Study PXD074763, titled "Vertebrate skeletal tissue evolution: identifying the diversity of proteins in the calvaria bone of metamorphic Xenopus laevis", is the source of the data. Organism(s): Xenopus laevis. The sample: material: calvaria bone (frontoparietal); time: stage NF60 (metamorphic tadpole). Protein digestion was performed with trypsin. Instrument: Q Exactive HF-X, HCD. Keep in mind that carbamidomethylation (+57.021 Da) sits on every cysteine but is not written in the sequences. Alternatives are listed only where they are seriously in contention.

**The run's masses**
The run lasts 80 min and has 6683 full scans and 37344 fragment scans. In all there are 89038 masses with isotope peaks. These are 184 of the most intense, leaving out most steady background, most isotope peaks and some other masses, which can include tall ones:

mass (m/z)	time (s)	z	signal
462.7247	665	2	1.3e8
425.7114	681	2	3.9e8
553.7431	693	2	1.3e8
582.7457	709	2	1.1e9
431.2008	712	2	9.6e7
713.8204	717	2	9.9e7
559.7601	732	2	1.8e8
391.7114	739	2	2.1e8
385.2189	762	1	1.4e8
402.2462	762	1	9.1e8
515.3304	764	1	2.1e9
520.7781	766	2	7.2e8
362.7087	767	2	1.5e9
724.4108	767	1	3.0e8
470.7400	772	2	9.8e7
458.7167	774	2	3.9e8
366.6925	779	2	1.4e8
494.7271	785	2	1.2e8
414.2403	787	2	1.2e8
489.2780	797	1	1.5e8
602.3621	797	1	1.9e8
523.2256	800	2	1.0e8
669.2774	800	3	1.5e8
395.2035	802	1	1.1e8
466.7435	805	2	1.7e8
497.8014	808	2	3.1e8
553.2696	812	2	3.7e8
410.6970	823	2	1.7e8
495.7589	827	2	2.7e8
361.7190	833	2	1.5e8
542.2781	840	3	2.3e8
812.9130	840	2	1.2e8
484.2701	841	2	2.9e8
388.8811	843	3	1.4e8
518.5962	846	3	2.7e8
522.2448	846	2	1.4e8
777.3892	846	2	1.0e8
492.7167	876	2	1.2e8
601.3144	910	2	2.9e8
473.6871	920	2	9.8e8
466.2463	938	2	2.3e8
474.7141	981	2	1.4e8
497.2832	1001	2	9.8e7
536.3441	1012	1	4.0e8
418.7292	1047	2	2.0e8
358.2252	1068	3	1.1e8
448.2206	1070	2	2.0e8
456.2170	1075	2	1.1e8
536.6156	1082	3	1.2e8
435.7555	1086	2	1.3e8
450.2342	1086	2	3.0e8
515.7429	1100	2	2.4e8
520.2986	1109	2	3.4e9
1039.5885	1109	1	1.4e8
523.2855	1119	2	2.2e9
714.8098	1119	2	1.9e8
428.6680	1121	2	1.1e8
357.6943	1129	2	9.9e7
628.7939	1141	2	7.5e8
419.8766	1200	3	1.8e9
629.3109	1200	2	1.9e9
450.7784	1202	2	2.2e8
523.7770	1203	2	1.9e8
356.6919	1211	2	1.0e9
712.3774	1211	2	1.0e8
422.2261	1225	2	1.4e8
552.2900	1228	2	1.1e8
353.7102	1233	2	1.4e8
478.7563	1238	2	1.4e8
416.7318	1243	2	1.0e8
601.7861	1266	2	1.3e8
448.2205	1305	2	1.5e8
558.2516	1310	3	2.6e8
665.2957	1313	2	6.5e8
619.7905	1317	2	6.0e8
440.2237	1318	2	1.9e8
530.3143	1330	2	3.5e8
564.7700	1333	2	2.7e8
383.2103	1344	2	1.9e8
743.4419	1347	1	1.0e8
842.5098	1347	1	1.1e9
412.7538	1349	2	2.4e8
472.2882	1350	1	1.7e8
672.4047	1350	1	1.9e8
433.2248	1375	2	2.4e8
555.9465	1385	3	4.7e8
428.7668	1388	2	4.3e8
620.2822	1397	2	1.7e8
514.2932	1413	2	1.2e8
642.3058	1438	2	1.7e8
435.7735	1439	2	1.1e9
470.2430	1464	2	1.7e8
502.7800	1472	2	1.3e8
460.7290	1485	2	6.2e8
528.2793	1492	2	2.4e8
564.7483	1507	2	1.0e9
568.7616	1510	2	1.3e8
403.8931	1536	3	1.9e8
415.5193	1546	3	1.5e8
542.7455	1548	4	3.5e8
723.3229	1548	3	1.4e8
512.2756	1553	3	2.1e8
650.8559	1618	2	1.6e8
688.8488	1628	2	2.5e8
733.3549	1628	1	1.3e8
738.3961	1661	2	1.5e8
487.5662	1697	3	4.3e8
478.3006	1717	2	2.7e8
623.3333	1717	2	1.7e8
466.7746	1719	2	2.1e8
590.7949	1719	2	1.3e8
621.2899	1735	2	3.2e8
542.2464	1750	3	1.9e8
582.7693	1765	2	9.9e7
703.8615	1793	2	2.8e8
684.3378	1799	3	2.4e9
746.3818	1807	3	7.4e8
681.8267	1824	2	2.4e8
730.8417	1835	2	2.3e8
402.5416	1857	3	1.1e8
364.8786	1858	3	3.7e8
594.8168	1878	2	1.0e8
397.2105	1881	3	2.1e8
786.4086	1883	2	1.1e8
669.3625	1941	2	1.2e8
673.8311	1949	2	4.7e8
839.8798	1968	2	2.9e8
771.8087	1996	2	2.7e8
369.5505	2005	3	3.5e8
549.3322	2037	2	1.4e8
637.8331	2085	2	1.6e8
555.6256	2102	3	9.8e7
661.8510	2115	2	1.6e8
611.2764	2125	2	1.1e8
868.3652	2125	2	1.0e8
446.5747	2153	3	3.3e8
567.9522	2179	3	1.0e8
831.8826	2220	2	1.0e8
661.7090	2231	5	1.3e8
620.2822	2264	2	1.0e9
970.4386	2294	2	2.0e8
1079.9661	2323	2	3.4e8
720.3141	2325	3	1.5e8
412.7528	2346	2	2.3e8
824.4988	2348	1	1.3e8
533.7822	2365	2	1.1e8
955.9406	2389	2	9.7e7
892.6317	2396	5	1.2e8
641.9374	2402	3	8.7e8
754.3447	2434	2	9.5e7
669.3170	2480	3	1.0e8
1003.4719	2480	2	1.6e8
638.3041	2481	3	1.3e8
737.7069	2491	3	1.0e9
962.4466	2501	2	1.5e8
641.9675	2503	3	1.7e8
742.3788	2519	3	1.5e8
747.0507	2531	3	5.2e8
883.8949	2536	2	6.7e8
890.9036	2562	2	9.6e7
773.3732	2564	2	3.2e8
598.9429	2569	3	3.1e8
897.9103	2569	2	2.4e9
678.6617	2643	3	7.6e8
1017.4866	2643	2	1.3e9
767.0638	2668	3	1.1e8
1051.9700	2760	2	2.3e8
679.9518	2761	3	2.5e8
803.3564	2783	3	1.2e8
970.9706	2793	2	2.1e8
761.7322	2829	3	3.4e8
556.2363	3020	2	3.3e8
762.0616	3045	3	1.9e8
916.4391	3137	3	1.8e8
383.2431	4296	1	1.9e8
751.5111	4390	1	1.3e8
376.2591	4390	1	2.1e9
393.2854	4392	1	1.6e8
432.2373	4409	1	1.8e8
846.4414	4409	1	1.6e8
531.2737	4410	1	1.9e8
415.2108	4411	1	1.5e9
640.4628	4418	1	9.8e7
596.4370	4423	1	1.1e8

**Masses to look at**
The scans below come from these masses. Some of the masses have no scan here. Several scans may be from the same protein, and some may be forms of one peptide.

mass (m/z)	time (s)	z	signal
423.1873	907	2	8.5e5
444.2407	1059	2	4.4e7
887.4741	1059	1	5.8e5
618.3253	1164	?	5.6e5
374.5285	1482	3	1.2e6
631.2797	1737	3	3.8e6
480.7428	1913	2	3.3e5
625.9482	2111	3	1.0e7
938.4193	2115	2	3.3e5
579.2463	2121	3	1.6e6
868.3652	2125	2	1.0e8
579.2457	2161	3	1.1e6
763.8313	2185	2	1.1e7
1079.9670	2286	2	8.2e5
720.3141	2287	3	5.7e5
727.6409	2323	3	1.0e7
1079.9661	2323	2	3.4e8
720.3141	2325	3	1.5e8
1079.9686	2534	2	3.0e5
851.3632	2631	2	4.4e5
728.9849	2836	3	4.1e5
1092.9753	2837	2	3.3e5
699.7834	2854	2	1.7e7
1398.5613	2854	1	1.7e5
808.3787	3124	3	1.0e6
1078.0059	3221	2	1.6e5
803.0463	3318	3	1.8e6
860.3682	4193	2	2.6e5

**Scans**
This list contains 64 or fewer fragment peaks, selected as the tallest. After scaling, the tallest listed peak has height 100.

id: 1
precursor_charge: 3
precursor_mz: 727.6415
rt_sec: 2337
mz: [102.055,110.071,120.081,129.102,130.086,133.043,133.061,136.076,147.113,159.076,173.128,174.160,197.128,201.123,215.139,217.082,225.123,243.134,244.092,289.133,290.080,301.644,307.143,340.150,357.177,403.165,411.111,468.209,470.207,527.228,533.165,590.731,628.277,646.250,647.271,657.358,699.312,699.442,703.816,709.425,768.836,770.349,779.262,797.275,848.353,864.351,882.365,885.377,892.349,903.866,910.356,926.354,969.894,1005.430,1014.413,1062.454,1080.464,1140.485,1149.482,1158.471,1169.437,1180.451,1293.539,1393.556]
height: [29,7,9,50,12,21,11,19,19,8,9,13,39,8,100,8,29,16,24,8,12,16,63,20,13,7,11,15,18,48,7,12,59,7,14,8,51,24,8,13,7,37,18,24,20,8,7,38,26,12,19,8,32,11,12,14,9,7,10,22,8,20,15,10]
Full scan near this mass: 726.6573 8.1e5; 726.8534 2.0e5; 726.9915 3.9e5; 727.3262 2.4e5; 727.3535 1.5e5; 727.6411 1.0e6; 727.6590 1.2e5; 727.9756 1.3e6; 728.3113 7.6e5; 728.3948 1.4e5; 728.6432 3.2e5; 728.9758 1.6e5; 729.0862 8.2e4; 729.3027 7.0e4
Fragment ions: none
Likeliest peptide: unknown

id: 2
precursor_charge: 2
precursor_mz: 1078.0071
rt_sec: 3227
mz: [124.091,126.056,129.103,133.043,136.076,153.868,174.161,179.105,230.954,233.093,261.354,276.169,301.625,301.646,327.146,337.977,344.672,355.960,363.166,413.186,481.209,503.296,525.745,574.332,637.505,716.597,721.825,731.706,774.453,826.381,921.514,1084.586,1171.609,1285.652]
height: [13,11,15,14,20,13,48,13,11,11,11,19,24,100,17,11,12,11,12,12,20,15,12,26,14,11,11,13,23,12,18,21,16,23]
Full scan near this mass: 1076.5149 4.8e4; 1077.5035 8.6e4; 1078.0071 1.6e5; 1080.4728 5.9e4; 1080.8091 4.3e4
Fragment ions:
276.169  y2+ +TR
503.296  y4+ +NI
574.332  y5+ +A
774.453  y7+ +SL
921.514  y8+ +F
1084.586  y9+ +Y
1171.609  y10+ +S
1285.652  y11+ +N
136.076  immonium Y
Likeliest peptide: YNSENNFNSYFSLANITR selected as M+1
Match probability: 85%
Competing matches: none in contention
Protein: Fetuin-B (fetub.L, A0A1L8GA27)

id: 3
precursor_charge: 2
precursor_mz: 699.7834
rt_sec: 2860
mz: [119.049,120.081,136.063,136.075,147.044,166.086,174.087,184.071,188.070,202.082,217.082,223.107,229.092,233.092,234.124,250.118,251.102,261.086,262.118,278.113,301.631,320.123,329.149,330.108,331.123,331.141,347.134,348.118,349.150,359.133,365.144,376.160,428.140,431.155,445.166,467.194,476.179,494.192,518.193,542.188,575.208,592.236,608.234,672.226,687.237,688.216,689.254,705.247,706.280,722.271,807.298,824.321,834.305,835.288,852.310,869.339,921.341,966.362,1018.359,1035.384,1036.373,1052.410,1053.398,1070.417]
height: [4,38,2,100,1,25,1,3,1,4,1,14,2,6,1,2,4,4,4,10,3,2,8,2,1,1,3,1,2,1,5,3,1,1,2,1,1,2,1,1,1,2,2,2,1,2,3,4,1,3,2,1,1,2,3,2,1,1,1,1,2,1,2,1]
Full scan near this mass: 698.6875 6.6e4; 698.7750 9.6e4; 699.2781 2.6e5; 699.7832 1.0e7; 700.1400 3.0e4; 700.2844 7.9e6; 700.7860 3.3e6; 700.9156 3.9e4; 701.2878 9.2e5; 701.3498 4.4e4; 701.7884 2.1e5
Fragment ions:
166.086  y1+ +F
329.149  y2+ +Y
278.113  b2+ +YN
365.144  b3+ +S
494.192  b4+ +E
608.234  b5+ +N
722.271  b6+ +N
869.339  b7+ +F
1070.417  b9+ +NS
261.086  b2-NH3+
347.134  b3-H2O+
348.118  b3-NH3+
476.179  b4-H2O+
705.247  b6-NH3+
852.310  b7-NH3+
966.362  b8-NH3+
1052.410  b9-H2O+
1053.398  b9-NH3+
250.118  a2+
174.087  int(NS-CO)
184.071  int(NS-H2O)
202.082  int(NS)
217.082  int(SE)
223.107  int(SY-CO)
229.092  int(NN)
233.092  int(SY-H2O)
234.124  int(NF-CO)
251.102  int(SY)
262.118  int(NF)
331.123  int(NSE)
331.141  int(FNS-H2O)
349.150  int(FNS)
376.160  int(NNF)
445.166  int(NSEN)
120.081  immonium F
136.075  immonium Y
Likeliest peptide: YNSENNFNSYF
Match probability: 99%
Competing matches: none in contention
Protein: Fetuin-B (fetub.L, A0A1L8GA27)

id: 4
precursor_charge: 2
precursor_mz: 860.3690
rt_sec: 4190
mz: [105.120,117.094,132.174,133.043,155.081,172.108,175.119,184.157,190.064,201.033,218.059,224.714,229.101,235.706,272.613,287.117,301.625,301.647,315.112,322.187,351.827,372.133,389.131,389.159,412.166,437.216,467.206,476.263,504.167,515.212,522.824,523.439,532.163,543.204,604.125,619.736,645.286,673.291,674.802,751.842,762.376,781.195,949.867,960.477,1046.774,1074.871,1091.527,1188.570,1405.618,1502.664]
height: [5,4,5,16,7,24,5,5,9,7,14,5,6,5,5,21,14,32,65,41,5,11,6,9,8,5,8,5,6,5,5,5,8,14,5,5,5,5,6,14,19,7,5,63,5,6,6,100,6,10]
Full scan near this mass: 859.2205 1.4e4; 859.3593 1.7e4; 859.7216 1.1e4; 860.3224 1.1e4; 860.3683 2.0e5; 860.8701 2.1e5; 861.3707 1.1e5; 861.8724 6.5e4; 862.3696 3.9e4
Fragment ions:
175.119  y1+ +R
322.187  y2+ +F
437.216  y3+ +D
762.376  y6+ +PLD
960.477  y8+ +PT
1091.527  y9+ +M
1188.570  y10+ +P
674.802  y11++ +C
1405.618  y12+ +G
1502.664  y13+ +P
751.842  y13++
218.059  b2+ +GC
315.112  b3+ +P
372.133  b4+ +G
532.163  b5+ +C
190.064  a2+
287.117  a3+
504.167  a5+
155.081  int(PG)
229.101  int(PM)
389.131  int(CPM)
412.166  int(PGCP)
543.204  int(PGCPM)
133.043  immonium C(cam)
Likeliest peptide: GCPGCPMPTPLDDFR
Match probability: 99%
Competing matches: none in contention
Protein: Fetuin-B (fetub.L, A0A1L8GA27)

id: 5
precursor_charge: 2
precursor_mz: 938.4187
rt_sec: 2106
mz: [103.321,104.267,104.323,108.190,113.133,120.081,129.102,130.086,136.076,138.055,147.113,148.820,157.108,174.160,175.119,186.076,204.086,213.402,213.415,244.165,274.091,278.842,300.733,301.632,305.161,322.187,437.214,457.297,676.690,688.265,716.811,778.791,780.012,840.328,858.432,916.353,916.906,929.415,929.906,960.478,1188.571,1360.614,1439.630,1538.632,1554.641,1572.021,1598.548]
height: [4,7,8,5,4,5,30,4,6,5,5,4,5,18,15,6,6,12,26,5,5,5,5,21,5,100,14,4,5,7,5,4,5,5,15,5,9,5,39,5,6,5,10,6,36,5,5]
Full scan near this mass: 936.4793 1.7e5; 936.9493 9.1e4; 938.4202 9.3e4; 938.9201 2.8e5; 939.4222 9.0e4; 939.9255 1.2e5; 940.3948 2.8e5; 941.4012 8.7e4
Compared with scan 4, the neutral mass is about 156.10 Da heavier. Shared peaks include that scan's y1+, y2+, y3+, y8+ and y10+. Moved by the same mass: scan 4's b5+ to 688.265 (b6+ here).
Fragment ions:
175.119  y1+ +R
322.187  y2+ +F
437.214  y3+ +D
960.478  y8+
1188.571  y10+ +PM
688.265  b6+
916.353  b8+ +PM
1439.630  b13+
1554.641  b14+ +D
157.108  y1-H2O+
305.161  y2-NH3+
929.415  precursor-H2O++
929.906  precursor-NH3++
120.081  immonium F
Likeliest peptide: RGCPGCPMPTPLDDFR
Match probability: 90%
Competing matches: none in contention
Protein: Fetuin-B (fetub.L, A0A1L8GA27)

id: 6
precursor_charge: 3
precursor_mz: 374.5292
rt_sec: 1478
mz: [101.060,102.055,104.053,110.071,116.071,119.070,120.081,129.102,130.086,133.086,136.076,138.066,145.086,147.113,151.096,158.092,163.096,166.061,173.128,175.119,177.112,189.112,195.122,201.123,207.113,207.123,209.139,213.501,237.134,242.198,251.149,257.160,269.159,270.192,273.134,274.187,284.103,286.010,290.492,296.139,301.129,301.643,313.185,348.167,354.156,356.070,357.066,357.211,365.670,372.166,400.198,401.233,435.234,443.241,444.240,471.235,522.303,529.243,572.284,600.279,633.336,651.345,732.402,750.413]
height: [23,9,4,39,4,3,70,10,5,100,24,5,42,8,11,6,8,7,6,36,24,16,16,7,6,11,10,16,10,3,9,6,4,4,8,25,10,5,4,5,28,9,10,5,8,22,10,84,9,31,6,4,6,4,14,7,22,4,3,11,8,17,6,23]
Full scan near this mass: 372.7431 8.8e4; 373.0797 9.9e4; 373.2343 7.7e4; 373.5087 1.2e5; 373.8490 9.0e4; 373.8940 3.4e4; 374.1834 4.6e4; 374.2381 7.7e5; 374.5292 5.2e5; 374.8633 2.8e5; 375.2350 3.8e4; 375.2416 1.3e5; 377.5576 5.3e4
Fragment ions:
175.119  y1+ +R
274.187  y2+ +V
522.303  y4+ +FT
651.345  y5+ +E
750.413  y6+ +V
444.240  y7++ +H
372.166  b3+ +AYH
471.235  b4+ +V
600.279  b5+ +E
158.092  y1-NH3+
257.160  y2-NH3+
633.336  y5-H2O+
732.402  y6-H2O+
435.234  y7-H2O++
354.156  b3-H2O+
207.113  a2+
443.241  a4+
572.284  a5+
400.198  int(YHV)
529.243  int(YHVE)
102.055  immonium E
110.071  immonium H
120.081  immonium F
136.076  immonium Y
Likeliest peptide: AYHVEFTVR
Match probability: 99%
Competing matches: none in contention
Protein: Fetuin-B (fetub.L, A0A1L8GA27)

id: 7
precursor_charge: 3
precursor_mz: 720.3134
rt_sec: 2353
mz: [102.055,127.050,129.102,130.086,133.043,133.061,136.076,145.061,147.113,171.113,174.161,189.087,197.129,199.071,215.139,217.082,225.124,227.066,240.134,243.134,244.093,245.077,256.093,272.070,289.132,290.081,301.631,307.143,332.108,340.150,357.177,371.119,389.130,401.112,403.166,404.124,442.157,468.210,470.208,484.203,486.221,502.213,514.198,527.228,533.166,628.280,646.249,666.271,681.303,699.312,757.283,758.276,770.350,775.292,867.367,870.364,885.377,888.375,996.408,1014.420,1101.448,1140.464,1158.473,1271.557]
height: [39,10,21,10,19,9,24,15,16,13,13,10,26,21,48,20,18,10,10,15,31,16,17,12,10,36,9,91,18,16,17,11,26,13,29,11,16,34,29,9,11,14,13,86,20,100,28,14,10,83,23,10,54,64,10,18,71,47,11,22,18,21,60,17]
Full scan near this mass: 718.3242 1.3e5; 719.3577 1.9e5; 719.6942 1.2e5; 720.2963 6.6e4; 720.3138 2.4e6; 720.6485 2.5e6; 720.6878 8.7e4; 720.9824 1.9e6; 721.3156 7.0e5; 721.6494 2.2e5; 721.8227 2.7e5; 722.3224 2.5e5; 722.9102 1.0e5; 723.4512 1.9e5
Fragment ions:
147.113  y1+ +K
307.143  y2+ +C
470.208  y3+ +Y
527.228  y4+ +G
628.280  y5+ +T
699.312  y6+ +A
770.350  y7+ +A
885.377  y8+ +D
1014.420  y9+ +E
1101.448  y10+ +S
1158.473  y11+ +G
1271.557  y12+ +L
243.134  b2+ +EL
486.221  b4+ +DQ
646.249  b5+ +C
775.292  b6+ +E
888.375  b7+ +I
129.102  y1-H2O+
130.086  y1-NH3+
289.132  y2-H2O+
681.303  y6-H2O+
867.367  y8-H2O+
996.408  y9-H2O+
1140.464  y11-H2O+
225.124  b2-H2O+
340.150  b3-H2O+
468.210  b4-H2O+
757.283  b6-H2O+
870.364  b7-H2O+
102.055  a1+
215.139  a2+
127.050  int(GS-H2O)
145.061  int(GS)
171.113  int(LG)
189.087  int(SE-CO)
199.071  int(SE-H2O)
217.082  int(SE)
227.066  int(ED-H2O)
244.093  int(DQ)
245.077  int(ED)
272.070  int(CE-H2O)
290.081  int(CE)
332.108  int(SED)
357.177  int(LDQ)
389.130  int(GSED)
403.166  int(CEI)
404.124  int(DQC)
533.166  int(DQCE)
133.043  immonium C(cam)
136.076  immonium Y
Likeliest peptide: ELDQCEILGSEDAATGYCK
Match probability: 99%
Competing matches: none in contention
Protein: Fetuin-B (fetub.L, A0A1L8GA27)

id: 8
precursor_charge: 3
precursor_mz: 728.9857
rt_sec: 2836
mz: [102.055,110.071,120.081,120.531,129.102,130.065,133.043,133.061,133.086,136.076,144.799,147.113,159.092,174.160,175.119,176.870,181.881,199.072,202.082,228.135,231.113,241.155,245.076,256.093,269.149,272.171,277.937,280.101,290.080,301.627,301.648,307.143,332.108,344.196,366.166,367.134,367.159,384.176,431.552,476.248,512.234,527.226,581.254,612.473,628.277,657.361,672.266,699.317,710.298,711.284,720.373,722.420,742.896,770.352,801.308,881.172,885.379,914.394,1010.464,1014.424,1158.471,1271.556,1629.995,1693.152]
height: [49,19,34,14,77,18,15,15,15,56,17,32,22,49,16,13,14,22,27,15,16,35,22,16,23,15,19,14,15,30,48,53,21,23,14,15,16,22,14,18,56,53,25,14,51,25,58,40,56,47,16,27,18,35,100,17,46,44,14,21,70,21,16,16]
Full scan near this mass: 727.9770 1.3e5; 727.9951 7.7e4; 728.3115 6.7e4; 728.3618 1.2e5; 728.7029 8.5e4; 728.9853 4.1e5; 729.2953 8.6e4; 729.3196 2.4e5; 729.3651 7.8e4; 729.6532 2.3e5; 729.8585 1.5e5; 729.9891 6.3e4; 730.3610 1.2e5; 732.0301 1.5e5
Compared with scan 7, this peptide measures about 26.02 Da heavier. Shared peaks include scan 7's y4+, y5+, y6+, y7+, y8+, y9+, y11+ and y12+. Moved by the same mass: that scan's b2+ to 269.149, b4+ to 512.234, b5+ to 672.266, b6+ to 801.308, b7+ to 914.394.
Fragment ions:
147.113  y1+ +K
307.143  y2+ +C
527.226  y4+ +GY
628.277  y5+ +T
699.317  y6+ +A
770.352  y7+ +A
885.379  y8+ +D
1014.424  y9+ +E
1158.471  y11+ +GS
1271.556  y12+ +L
269.149  b2+ +(+26.02)-EL
384.176  b3+ +D
512.234  b4+ +Q
672.266  b5+ +C
801.308  b6+ +E
914.394  b7+ +I
129.102  y1-H2O+
366.166  b3-H2O+
241.155  a2+
245.076  int(ED)
290.080  int(CE)
332.108  int(SED)
102.055  immonium E
133.043  immonium C(cam)
136.076  immonium Y
Likeliest peptide: (+26.02)-ELDQCEILGSEDAATGYCK
Match probability: 90%
Competing matches: none in contention
Protein: Fetuin-B (fetub.L, A0A1L8GA27)

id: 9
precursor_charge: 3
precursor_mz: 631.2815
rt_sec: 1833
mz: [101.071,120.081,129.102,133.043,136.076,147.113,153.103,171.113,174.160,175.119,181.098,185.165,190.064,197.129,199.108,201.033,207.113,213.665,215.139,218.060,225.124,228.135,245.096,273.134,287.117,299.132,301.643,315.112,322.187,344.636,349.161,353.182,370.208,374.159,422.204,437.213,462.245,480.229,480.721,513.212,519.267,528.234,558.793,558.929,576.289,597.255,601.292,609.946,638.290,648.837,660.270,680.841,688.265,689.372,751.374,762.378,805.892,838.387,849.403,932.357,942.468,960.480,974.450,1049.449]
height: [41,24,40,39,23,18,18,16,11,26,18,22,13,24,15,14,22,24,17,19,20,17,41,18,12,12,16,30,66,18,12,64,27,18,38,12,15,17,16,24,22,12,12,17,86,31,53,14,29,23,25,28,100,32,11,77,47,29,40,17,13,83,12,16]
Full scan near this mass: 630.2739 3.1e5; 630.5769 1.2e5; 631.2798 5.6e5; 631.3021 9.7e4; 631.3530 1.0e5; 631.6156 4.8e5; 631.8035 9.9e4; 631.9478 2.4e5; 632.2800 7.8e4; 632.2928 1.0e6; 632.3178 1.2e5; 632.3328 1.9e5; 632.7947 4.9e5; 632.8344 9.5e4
Relative to scan 5, this peptide measures about 16.00 Da heavier. Shared peaks include scan 5's b6+, y1+, y2+, y3+ and y8+. Moved by the same mass: that scan's b8+ to 932.357.
Fragment ions:
175.119  y1+ +R
322.187  y2+ +F
437.213  y3+ +D
762.378  y6+ +PLD
960.480  y8+ +PT
374.159  b3+ +RGC
528.234  b5+ +PG
688.265  b6+ +C
344.636  b6++
932.357  b8+ +PM(+15.99)
942.468  y8-H2O+
660.270  a6+
609.946  precursor-CH4SO+++
315.112  int(GCP)
120.081  immonium F
133.043  immonium C(cam)
Likeliest peptide: RGCPGCPM(+15.99)PTPLDDFR
Match probability: 99%
Competing matches: none in contention
Protein: Fetuin-B (fetub.L, A0A1L8GA27)

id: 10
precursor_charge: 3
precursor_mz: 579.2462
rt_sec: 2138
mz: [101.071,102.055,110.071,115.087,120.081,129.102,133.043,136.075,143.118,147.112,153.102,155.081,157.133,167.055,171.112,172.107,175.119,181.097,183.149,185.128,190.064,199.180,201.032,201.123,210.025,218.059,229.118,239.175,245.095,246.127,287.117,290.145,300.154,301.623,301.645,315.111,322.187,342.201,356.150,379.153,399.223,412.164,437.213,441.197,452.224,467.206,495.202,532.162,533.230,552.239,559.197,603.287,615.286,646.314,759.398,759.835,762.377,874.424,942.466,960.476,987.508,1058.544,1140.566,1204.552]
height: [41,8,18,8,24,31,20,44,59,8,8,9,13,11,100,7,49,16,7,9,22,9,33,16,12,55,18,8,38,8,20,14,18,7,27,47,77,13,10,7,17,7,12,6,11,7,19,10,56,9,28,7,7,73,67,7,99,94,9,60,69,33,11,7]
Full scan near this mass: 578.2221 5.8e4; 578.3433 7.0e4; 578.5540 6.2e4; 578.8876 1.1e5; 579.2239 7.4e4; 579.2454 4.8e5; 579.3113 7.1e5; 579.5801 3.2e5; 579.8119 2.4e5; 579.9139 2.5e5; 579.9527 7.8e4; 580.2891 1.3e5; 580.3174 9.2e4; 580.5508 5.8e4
Compared with scan 4, this peptide measures about 15.99 Da heavier. Recurring here: scan 4's b2+, b3+, b5+, y1+, y2+, y3+, y6+ and y8+. Shifted by that mass, divided by the ion's charge: scan 4's y13++ to 759.835.
Fragment ions:
175.119  y1+ +R
322.187  y2+ +F
437.213  y3+ +D
552.239  y4+ +D
762.377  y6+ +PL
960.476  y8+ +PT
759.835  y13++
218.059  b2+ +GC
315.111  b3+ +P
532.162  b5+ +GC
942.466  y8-H2O+
1140.566  y10-CH4SO+
190.064  a2+
287.117  a3+
412.164  int(PGCP)
441.197  int(PLDD)
559.197  int(PGCPM(+15.99))
120.081  immonium F
133.043  immonium C(cam)
Likeliest peptide: GCPGCPM(+15.99)PTPLDDFR
Match probability: 98%
Competing matches: none in contention
Protein: Fetuin-B (fetub.L, A0A1L8GA27)

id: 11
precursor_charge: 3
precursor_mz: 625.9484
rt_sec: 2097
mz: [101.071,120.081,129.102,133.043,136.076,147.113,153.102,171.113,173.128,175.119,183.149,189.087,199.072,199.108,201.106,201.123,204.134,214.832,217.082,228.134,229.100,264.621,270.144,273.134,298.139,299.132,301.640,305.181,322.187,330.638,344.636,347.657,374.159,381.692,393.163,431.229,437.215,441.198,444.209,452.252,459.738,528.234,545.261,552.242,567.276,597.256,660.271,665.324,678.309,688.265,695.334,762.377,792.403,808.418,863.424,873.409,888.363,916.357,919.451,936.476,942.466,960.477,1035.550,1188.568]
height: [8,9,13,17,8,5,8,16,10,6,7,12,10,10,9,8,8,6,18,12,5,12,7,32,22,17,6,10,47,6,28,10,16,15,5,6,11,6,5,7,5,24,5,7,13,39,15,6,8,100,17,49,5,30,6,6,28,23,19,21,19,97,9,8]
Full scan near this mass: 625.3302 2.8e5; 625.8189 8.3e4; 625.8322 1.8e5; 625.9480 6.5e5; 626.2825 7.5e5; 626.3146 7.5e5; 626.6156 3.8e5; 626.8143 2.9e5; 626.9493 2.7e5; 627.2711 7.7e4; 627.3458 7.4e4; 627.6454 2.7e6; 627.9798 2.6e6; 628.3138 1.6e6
Same neutral mass as scan 5, in a different charge state and at about the same time. Recurring here: that scan's b6+, b8+, y1+, y2+, y3+, y8+ and y10+.
Fragment ions:
175.119  y1+ +R
322.187  y2+ +F
437.215  y3+ +D
552.242  y4+ +D
665.324  y5+ +L
762.377  y6+ +P
381.692  y6++
863.424  y7+ +T
960.477  y8+ +P
1188.568  y10+ +PM
374.159  b3+ +RGC
528.234  b5+ +PG
264.621  b5++
688.265  b6+ +C
344.636  b6++
393.163  b7++ +P
916.357  b8+ +M
942.466  y8-H2O+
597.256  b11-H2O++
660.271  a6+
888.363  a8+
171.113  int(PT-CO)
199.108  int(PT)
201.106  int(PM-CO)
229.100  int(PM)
441.198  int(PLDD)
120.081  immonium F
133.043  immonium C(cam)
Likeliest peptide: RGCPGCPMPTPLDDFR
Match probability: 99%
Competing matches: none in contention
Protein: Fetuin-B (fetub.L, A0A1L8GA27)

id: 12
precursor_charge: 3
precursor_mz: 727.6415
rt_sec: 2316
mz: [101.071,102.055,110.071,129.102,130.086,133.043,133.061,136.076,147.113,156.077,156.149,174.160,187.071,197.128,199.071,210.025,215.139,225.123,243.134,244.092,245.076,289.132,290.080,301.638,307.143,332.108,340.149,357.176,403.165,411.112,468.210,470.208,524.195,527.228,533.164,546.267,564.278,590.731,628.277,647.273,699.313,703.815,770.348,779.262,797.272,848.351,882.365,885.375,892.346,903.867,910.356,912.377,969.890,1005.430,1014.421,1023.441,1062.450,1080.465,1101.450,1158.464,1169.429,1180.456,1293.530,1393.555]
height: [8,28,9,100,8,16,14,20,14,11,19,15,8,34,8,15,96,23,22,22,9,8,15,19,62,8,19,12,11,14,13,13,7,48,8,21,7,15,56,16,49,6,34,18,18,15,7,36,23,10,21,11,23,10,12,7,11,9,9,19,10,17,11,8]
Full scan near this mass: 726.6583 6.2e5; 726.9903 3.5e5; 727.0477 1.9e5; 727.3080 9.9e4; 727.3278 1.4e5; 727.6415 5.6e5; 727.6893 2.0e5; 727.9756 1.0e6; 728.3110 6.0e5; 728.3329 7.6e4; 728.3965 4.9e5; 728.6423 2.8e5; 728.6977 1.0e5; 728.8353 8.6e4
Fragment ions: none
Likeliest peptide: none found

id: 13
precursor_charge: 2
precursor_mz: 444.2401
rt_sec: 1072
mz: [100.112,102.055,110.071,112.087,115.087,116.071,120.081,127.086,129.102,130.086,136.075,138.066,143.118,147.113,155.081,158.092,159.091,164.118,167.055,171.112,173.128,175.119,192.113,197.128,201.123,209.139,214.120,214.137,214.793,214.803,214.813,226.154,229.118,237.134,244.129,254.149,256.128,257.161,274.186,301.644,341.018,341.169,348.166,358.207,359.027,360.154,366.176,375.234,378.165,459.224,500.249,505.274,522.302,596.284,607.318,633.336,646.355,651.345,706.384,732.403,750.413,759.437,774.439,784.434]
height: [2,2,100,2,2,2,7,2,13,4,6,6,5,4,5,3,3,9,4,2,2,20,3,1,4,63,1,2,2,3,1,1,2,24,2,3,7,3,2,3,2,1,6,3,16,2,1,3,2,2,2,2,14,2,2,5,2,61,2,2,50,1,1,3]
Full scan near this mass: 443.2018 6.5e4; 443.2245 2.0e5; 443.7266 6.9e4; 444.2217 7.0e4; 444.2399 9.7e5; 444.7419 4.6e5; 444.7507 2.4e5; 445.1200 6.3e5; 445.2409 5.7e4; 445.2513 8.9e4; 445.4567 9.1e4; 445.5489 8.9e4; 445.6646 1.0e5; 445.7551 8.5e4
Relative to scan 6, this peptide measures about 234.10 Da lighter. Recurring here: that scan's y1+, y2+, y4+, y5+ and y6+. Moved by the same mass: that scan's b4+ to 237.134 (b2+ here), b5+ to 366.176 (b3+ here).
Fragment ions:
175.119  y1+ +R
274.186  y2+ +V
375.234  y3+ +T
522.302  y4+ +F
651.345  y5+ +E
750.413  y6+ +V
237.134  b2+ +HV
366.176  b3+ +E
158.092  y1-NH3+
257.161  y2-NH3+
358.207  y3-NH3+
505.274  y4-NH3+
633.336  y5-H2O+
732.403  y6-H2O+
348.166  b3-H2O+
596.284  b5-H2O+
209.139  a2+
173.128  int(TV-CO)
201.123  int(TV)
229.118  int(VE)
360.154  int(EFT-H2O)
378.165  int(EFT)
102.055  immonium E
110.071  immonium H
112.087  immonium R-NH3
120.081  immonium F
Likeliest peptide: HVEFTVR
Match probability: 99%
Competing matches: none in contention
Protein: Fetuin-B (fetub.L, A0A1L8GA27)

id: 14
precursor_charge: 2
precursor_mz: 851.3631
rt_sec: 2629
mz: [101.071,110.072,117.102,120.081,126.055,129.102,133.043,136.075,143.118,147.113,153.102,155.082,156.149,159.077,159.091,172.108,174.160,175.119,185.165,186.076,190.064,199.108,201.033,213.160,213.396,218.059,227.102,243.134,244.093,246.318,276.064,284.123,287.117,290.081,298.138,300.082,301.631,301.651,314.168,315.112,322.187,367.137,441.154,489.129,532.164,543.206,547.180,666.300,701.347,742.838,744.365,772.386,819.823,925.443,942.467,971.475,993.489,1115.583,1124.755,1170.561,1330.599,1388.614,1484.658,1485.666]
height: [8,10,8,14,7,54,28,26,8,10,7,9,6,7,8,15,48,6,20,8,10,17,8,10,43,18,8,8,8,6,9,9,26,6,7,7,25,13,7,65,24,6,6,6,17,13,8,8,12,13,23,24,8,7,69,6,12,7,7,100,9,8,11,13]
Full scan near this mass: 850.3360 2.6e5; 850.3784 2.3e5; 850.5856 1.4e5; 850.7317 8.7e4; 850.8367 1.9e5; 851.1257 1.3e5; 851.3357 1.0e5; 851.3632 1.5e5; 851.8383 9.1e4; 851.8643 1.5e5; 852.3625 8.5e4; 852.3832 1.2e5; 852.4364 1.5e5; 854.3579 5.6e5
Fragment ions:
175.119  y1+ +R
322.187  y2+ +F
744.365  y6+
942.467  y8+ +PT
1170.561  y10+ +PM
1330.599  y11+ +C
1484.658  y13+ +PG
742.838  y13++
218.059  b2+ +GC
315.112  b3+ +P
532.164  b5+ +GC
925.443  y8-NH3+
190.064  a2+
287.117  a3+
543.206  int(PGCPM)
120.081  immonium F
133.043  immonium C(cam)
1485.666  y13+ isotope
Likeliest peptide: GCPGCPMPTPLD(-18.01)DFR
Match probability: 45%
Competing matches: GCPGCPMPTPLDD(-18.01)FR - 45%
Protein: Fetuin-B (fetub.L, A0A1L8GA27)

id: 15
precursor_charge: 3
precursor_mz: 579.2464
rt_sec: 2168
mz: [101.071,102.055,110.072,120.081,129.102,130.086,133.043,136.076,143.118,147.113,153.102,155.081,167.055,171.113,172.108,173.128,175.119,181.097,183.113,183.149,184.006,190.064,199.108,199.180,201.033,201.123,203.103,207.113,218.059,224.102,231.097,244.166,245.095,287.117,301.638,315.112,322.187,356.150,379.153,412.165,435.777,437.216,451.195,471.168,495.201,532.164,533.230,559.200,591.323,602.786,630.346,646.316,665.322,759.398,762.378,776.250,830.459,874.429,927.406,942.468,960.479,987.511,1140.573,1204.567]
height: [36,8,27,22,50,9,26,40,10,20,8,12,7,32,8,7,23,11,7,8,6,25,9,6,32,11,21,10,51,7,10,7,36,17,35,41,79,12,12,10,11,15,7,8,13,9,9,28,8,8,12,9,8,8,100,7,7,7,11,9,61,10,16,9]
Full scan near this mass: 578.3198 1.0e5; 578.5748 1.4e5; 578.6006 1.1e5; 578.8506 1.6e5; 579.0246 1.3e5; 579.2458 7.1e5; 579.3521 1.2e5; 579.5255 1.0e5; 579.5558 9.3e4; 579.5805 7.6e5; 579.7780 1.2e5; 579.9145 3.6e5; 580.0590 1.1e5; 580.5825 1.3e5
The same precursor as scan 10 and at about the same time. Recurring here: scan 10's b2+, b3+, b5+, y1+, y2+, y3+, y6+ and y8+.
Fragment ions:
175.119  y1+ +R
322.187  y2+ +F
437.216  y3+ +D
665.322  y5+ +LD
762.378  y6+ +P
960.479  y8+ +PT
1204.567  y10+ +PM(+15.99)
602.786  y10++
218.059  b2+ +GC
315.112  b3+ +P
532.164  b5+ +GC
776.250  b7+ +PM(+15.99)
942.468  y8-H2O+
1140.573  y10-CH4SO+
190.064  a2+
287.117  a3+
155.081  int(PG)
171.113  int(PT-CO)
181.097  int(PT-H2O)
199.108  int(PT)
245.095  int(PM(+15.99))
412.165  int(PGCP)
559.200  int(PGCPM(+15.99))
120.081  immonium F
133.043  immonium C(cam)
Likeliest peptide: GCPGCPM(+15.99)PTPLDDFR
Match probability: 99%
Competing matches: none in contention
Protein: Fetuin-B (fetub.L, A0A1L8GA27)

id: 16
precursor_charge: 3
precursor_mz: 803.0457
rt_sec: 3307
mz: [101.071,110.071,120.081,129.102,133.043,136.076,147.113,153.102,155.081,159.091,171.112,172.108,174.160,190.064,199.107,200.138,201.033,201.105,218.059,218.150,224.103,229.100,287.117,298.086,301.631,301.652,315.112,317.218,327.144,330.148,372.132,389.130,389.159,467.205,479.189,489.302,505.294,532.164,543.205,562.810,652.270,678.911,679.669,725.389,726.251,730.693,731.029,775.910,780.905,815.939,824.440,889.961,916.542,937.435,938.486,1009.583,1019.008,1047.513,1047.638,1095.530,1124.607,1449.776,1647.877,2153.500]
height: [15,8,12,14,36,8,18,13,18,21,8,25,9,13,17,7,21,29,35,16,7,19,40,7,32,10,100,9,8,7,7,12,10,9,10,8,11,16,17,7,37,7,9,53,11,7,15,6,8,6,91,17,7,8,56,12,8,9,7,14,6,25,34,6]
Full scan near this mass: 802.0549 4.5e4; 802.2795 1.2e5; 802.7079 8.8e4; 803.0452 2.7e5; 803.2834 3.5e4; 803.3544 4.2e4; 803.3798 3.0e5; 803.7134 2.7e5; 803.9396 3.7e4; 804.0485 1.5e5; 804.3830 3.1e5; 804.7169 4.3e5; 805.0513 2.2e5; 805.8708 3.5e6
Against scan 4, this peptide measures about 687.39 Da heavier. Recurring here: scan 4's b2+, b3+, b4+ and b5+. Shifted by that mass, divided by the ion's charge: that scan's y2+ to 1009.583 (y8+ here), y3+ to 1124.607 (y9+ here), y6+ to 1449.776 (y12+ here), y8+ to 1647.877 (y14+ here), y13++ to 1095.530 (y19++ here).
Fragment ions:
147.113  y1+ +K
218.150  y2+ +A
317.218  y3+ +V
1009.583  y8+
505.294  y8++
1124.607  y9+ +D
562.810  y9++
1449.776  y12+ +PLD
725.389  y12++
775.910  y13++ +T
1647.877  y14+ +P
824.440  y14++
889.961  y15++ +M
938.486  y16++ +P
1095.530  y19++ +PGC
730.693  y19+++
218.059  b2+ +GC
315.112  b3+ +P
372.132  b4+ +G
532.164  b5+ +C
129.102  y1-H2O+
200.138  y2-H2O+
190.064  a2+
287.117  a3+
155.081  int(PG)
171.112  int(VA)
199.107  int(PT)
201.105  int(PM-CO)
229.100  int(PM)
330.148  int(MPT)
389.130  int(CPM)
543.205  int(PGCPM)
120.081  immonium F
133.043  immonium C(cam)
731.029  y19+++ isotope
Likeliest peptide: GCPGCPMPTPLDDFRFLEVAK
Match probability: 99%
Competing matches: none in contention
Protein: Fetuin-B (fetub.L, A0A1L8GA27)

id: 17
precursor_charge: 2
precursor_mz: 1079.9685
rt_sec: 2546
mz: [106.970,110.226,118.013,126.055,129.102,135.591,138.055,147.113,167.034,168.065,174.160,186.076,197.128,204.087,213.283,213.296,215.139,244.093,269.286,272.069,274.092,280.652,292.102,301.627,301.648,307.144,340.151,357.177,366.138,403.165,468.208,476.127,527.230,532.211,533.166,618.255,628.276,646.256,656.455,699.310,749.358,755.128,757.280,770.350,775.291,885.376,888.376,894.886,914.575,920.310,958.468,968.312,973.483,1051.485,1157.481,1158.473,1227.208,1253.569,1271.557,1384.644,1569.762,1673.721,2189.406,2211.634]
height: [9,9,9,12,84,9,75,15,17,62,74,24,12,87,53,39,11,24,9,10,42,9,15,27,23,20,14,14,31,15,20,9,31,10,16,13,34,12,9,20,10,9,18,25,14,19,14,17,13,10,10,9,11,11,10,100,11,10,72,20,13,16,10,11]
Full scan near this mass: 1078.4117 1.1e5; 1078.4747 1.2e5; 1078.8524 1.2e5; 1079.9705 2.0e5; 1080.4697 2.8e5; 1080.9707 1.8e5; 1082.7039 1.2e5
The same neutral mass as scan 7, at another charge, but 3 min later. Recurring here: that scan's y2+, y4+, y5+, y6+, y7+, y8+, y11+ and y12+.
Fragment ions:
147.113  y1+ +K
307.144  y2+ +C
527.230  y4+ +GY
628.276  y5+ +T
699.310  y6+ +A
770.350  y7+ +A
885.376  y8+ +D
1158.473  y11+ +GSE
1271.557  y12+ +L
1384.644  y13+ +I
1673.721  y15+ +CE
646.256  b5+
775.291  b6+ +E
888.376  b7+ +I
129.102  y1-H2O+
340.151  b3-H2O+
468.208  b4-H2O+
757.280  b6-H2O+
215.139  a2+
618.255  a5+
357.177  int(LDQ)
403.165  int(CEI)
533.166  int(DQCE)
Likeliest peptide: ELDQCEILGSEDAATGYCK
Match probability: 99%
Competing matches: none in contention
Protein: Fetuin-B (fetub.L, A0A1L8GA27)

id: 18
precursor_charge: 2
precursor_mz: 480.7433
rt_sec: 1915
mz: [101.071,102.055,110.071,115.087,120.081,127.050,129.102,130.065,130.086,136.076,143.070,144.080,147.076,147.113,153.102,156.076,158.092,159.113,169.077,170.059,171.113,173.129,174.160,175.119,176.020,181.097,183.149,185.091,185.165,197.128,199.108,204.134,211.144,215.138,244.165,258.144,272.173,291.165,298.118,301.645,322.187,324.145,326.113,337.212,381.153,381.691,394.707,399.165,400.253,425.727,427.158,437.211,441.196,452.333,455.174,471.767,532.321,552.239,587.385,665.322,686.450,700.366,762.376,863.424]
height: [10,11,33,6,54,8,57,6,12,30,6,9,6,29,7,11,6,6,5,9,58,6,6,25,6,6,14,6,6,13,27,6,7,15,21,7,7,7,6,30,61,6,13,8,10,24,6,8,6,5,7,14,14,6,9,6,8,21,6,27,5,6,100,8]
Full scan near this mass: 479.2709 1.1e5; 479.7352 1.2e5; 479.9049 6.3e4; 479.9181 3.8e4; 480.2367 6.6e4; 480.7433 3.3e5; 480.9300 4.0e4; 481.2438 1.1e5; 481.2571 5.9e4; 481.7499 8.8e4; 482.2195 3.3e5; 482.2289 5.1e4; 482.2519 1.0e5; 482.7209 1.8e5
Relative to scan 4, this peptide measures about 759.25 Da lighter. The peaks in common include that scan's y1+, y2+, y3+ and y6+.
Fragment ions:
175.119  y1+ +R
322.187  y2+ +F
437.211  y3+ +D
552.239  y4+ +D
665.322  y5+ +L
762.376  y6+ +P
381.691  y6++
863.424  y7+ +T
199.108  b2+ +PT
158.092  y1-NH3+
181.097  b2-H2O+
171.113  a2+
183.149  int(PL-CO)
211.144  int(PL)
441.196  int(PLDD)
120.081  immonium F
Likeliest peptide: PTPLDDFR
Match probability: 99%
Competing matches: none in contention
Protein: Fetuin-B (fetub.L, A0A1L8GA27)

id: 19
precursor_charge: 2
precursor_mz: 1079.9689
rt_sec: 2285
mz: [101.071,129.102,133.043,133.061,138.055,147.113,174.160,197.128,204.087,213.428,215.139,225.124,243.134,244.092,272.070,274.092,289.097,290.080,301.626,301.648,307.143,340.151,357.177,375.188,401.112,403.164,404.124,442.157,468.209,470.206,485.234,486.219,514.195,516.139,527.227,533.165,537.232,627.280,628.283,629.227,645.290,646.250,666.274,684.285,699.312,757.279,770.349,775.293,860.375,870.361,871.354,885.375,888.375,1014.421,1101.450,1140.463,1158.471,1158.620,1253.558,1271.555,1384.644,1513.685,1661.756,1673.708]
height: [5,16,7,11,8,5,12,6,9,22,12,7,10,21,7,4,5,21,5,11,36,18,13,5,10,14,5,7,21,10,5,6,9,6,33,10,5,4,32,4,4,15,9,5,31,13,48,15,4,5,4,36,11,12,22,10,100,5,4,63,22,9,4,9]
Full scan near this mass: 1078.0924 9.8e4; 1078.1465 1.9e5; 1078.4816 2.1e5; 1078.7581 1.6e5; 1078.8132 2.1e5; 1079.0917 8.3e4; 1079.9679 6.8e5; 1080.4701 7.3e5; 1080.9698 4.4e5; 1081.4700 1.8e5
Same precursor as scan 17, but 4 min earlier. Shared peaks include scan 17's y4+, y6+, y7+, y8+, y11+, y12+, y13+ and y15+.
Fragment ions:
147.113  y1+ +K
307.143  y2+ +C
470.206  y3+ +Y
527.227  y4+ +G
699.312  y6+ +AT
770.349  y7+ +A
885.375  y8+ +D
1014.421  y9+ +E
1101.450  y10+ +S
1158.471  y11+ +G
1271.555  y12+ +L
1384.644  y13+ +I
1513.685  y14+ +E
1673.708  y15+ +C
243.134  b2+ +EL
486.219  b4+ +DQ
646.250  b5+ +C
775.293  b6+ +E
888.375  b7+ +I
129.102  y1-H2O+
1140.463  y11-H2O+
627.280  y12-H2O++
225.124  b2-H2O+
340.151  b3-H2O+
468.209  b4-H2O+
629.227  b5-NH3+
757.279  b6-H2O+
870.361  b7-H2O+
871.354  b7-NH3+
215.139  a2+
860.375  a7+
244.092  int(DQ)
272.070  int(CE-H2O)
289.097  int(QC)
290.080  int(CE)
357.177  int(LDQ)
403.164  int(CEI)
404.124  int(DQC)
533.165  int(DQCE)
101.071  immonium Q
133.043  immonium C(cam)
Likeliest peptide: ELDQCEILGSEDAATGYCK
Match probability: 99%
Competing matches: none in contention
Protein: Fetuin-B (fetub.L, A0A1L8GA27)

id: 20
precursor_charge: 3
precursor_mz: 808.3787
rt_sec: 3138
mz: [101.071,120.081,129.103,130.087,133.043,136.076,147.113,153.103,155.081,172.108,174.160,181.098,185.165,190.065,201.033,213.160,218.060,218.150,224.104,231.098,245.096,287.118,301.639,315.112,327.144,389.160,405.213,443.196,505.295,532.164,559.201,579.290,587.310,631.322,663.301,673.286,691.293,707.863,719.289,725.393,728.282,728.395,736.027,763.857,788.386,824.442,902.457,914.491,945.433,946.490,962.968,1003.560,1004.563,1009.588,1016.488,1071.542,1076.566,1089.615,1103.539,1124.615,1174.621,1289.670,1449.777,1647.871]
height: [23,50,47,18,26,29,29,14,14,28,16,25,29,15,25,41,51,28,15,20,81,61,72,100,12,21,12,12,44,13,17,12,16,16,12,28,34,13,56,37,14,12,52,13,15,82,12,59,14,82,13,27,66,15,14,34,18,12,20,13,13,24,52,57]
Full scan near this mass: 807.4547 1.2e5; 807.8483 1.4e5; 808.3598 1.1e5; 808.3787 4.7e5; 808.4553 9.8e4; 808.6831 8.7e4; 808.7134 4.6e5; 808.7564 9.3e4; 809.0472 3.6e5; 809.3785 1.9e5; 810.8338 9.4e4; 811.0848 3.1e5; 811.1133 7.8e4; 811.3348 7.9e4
Compared with scan 16, this peptide measures about 16.00 Da heavier. The peaks in common include that scan's y2+, y8+, y8++, y9+, y12+, y12++, y14+ and y14++. Moved by the same mass, divided by the ion's charge: that scan's y16++ to 946.490, y19++ to 1103.539, y19+++ to 736.027.
Fragment ions:
147.113  y1+ +K
218.150  y2+ +A
1009.588  y8+
505.295  y8++
1124.615  y9+ +D
1449.777  y12+ +PLD
725.393  y12++
1647.871  y14+ +PT
824.442  y14++
946.490  y16++ +PM(+15.99)
1103.539  y19++ +PGC
736.027  y19+++
218.060  b2+ +GC
315.112  b3+ +P
532.164  b5+ +GC
129.103  y1-H2O+
130.087  y1-NH3+
914.491  y16-CH4SO++
1071.542  y19-CH4SO++
190.065  a2+
287.118  a3+
443.196  int(PM(+15.99)PT)
559.201  int(PGCPM(+15.99))
120.081  immonium F
133.043  immonium C(cam)
Likeliest peptide: GCPGCPM(+15.99)PTPLDDFRFLEVAK
Match probability: 90%
Competing matches: none in contention
Protein: Fetuin-B (fetub.L, A0A1L8GA27)

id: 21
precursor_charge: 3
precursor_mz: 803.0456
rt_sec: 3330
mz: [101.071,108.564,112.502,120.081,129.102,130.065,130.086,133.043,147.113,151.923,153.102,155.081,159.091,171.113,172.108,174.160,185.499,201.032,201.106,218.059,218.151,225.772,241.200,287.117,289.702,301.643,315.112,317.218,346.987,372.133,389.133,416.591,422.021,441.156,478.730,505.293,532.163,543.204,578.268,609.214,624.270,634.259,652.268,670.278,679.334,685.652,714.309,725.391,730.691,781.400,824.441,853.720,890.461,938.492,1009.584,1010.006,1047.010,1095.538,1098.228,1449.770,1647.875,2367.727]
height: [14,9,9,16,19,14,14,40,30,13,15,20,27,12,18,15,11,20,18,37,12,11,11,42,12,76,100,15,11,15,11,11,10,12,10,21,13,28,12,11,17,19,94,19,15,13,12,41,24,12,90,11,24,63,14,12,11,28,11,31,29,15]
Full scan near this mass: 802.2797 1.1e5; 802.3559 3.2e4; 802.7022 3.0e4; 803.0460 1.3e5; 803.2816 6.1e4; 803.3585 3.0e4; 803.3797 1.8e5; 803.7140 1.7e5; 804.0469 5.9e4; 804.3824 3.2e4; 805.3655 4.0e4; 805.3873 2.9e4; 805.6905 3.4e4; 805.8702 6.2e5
Same precursor as scan 16 and at about the same time. Shared peaks include scan 16's y8++, y12+, y12++, y14+, y14++, y16++, y19++ and y19+++.
Fragment ions:
147.113  y1+ +K
218.151  y2+ +A
317.218  y3+ +V
1009.584  y8+
505.293  y8++
1449.770  y12+
725.391  y12++
1647.875  y14+ +PT
824.441  y14++
938.492  y16++ +PM
1047.010  y18++ +GC
1095.538  y19++ +P
730.691  y19+++
218.059  b2+ +GC
315.112  b3+ +P
372.133  b4+ +G
532.163  b5+ +C
129.102  y1-H2O+
130.086  y1-NH3+
287.117  a3+
155.081  int(PG)
171.113  int(VA)
389.133  int(CPM)
543.204  int(PGCPM)
120.081  immonium F
133.043  immonium C(cam)
Likeliest peptide: GCPGCPMPTPLDDFRFLEVAK
Match probability: 99%
Competing matches: none in contention
Protein: Fetuin-B (fetub.L, A0A1L8GA27)

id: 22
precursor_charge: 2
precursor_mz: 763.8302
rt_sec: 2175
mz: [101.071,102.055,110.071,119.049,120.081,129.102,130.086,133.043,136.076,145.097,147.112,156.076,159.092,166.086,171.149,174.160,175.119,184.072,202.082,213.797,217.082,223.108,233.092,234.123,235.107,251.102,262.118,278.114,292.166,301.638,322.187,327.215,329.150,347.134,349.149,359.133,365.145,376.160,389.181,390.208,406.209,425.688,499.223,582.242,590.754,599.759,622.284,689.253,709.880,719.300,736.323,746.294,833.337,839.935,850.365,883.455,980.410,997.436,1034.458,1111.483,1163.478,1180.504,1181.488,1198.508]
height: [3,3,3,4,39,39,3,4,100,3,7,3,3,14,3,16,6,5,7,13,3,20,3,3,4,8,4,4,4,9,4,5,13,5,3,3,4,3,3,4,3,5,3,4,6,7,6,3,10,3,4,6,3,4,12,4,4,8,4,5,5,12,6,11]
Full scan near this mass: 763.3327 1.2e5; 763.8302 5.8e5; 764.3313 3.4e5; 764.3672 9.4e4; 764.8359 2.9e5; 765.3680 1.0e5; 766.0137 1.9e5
Compared with scan 3, this peptide measures about 128.09 Da heavier. The peaks in common include scan 3's y1+ and y2+. Shifted by that mass: that scan's b2+ to 406.209 (b3+ here), b4+ to 622.284 (b5+ here), b5+ to 736.323 (b6+ here), b6+ to 850.365 (b7+ here), b7+ to 997.436 (b8+ here).
Fragment ions:
166.086  y1+ +F
329.150  y2+ +Y
292.166  b2+ +KY
406.209  b3+ +N
622.284  b5+ +SE
736.323  b6+ +N
850.365  b7+ +N
425.688  b7++
997.436  b8+ +F
499.223  b8++
1111.483  b9+ +N
1198.508  b10+ +S
599.759  b10++
389.181  b3-NH3+
719.300  b6-NH3+
833.337  b7-NH3+
980.410  b8-NH3+
1180.504  b10-H2O+
1181.488  b10-NH3+
590.754  b10-H2O++
184.072  int(NS-H2O)
202.082  int(NS)
217.082  int(SE)
223.108  int(SY-CO)
233.092  int(SY-H2O)
234.123  int(NF-CO)
251.102  int(SY)
262.118  int(NF)
278.114  int(YN)
347.134  int(YNS-H2O)
349.149  int(FNS)
365.145  int(YNS)
376.160  int(NNF)
102.055  immonium E
120.081  immonium F
136.076  immonium Y
Likeliest peptide: KYNSENNFNSYF
Match probability: 99%
Competing matches: none in contention
Protein: Fetuin-B (fetub.L, A0A1L8GA27)

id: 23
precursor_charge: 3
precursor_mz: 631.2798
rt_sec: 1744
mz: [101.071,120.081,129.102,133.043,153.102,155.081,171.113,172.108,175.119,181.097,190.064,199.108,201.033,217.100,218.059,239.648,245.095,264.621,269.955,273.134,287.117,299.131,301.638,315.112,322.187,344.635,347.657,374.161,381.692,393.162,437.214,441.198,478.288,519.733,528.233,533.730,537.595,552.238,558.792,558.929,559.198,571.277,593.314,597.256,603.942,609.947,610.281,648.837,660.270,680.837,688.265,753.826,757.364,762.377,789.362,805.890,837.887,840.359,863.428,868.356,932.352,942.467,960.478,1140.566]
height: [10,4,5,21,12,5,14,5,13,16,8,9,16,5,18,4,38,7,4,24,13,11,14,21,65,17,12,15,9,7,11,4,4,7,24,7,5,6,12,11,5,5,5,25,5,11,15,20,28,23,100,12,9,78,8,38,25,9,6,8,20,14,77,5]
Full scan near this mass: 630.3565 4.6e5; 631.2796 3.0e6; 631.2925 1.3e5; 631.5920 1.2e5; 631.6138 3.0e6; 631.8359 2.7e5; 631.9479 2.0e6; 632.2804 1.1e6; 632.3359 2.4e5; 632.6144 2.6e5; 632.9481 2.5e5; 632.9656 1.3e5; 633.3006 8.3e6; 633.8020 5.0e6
The same precursor as scan 9. The peaks in common include that scan's b6+, b6++, b8+, y1+, y2+, y3+, y6+ and y8+.
Fragment ions:
175.119  y1+ +R
322.187  y2+ +F
437.214  y3+ +D
552.238  y4+ +D
762.377  y6+ +PL
381.692  y6++
863.428  y7+ +T
960.478  y8+ +P
374.161  b3+ +RGC
528.233  b5+ +PG
264.621  b5++
688.265  b6+ +C
344.635  b6++
393.162  b7++ +P
932.352  b8+ +M(+15.99)
942.467  y8-H2O+
1140.566  y10-CH4SO+
868.356  b8-CH4SO+
660.270  a6+
609.947  precursor-CH4SO+++
155.081  int(PG)
171.113  int(PT-CO)
181.097  int(PT-H2O)
190.064  int(GC-CO)
199.108  int(PT)
217.100  int(PM(+15.99)-CO)
218.059  int(GC)
245.095  int(PM(+15.99))
315.112  int(GCP)
441.198  int(PLDD)
559.198  int(PGCPM(+15.99))
120.081  immonium F
133.043  immonium C(cam)
610.281  precursor-CH4SO+++ isotope
Likeliest peptide: RGCPGCPM(+15.99)PTPLDDFR
Match probability: 99%
Competing matches: none in contention
Protein: Fetuin-B (fetub.L, A0A1L8GA27)

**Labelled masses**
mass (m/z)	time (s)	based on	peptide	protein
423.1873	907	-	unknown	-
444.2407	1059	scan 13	HVEFTVR	fetub.L
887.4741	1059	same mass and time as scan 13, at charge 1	HVEFTVR	fetub.L
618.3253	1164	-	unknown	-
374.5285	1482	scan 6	AYHVEFTVR	fetub.L
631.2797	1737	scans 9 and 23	RGCPGCPM(+15.99)PTPLDDFR	fetub.L
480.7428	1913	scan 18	PTPLDDFR	fetub.L
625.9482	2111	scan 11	RGCPGCPMPTPLDDFR	fetub.L
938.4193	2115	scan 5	RGCPGCPMPTPLDDFR	fetub.L
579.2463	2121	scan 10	GCPGCPM(+15.99)PTPLDDFR	fetub.L
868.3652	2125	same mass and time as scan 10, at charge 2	GCPGCPM(+15.99)PTPLDDFR	fetub.L
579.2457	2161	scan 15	GCPGCPM(+15.99)PTPLDDFR	fetub.L
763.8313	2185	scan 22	KYNSENNFNSYF	fetub.L
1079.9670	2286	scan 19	ELDQCEILGSEDAATGYCK	fetub.L
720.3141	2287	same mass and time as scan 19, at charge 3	ELDQCEILGSEDAATGYCK	fetub.L
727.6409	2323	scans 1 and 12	unknown	-
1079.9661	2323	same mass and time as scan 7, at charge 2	ELDQCEILGSEDAATGYCK	fetub.L
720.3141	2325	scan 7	ELDQCEILGSEDAATGYCK	fetub.L
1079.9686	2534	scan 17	ELDQCEILGSEDAATGYCK	fetub.L
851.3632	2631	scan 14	GCPGCPMPTPLD(-18.01)DFR (site uncertain)	fetub.L
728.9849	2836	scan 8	(+26.02)-ELDQCEILGSEDAATGYCK	fetub.L
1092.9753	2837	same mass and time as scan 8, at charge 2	(+26.02)-ELDQCEILGSEDAATGYCK	fetub.L
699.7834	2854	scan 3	YNSENNFNSYF	fetub.L
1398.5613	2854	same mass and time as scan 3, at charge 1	YNSENNFNSYF	fetub.L
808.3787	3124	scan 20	GCPGCPM(+15.99)PTPLDDFRFLEVAK	fetub.L
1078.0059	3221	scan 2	YNSENNFNSYFSLANITR selected as M+1	fetub.L
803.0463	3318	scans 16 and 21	GCPGCPMPTPLDDFRFLEVAK	fetub.L
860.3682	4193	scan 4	GCPGCPMPTPLDDFR	fetub.L

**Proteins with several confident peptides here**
- Scans 2, 3, 4, 5, 6, 7, 8, 9, 10, 11, 13, 14, 15, 16, 17, 18, 19, 20, 21, 22 and 23: 10 peptides of Fetuin-B (fetub.L, A0A1L8GA27). These scans cover residues 146-167, 172-190, 200-208 and 220-238 of its 429 residues.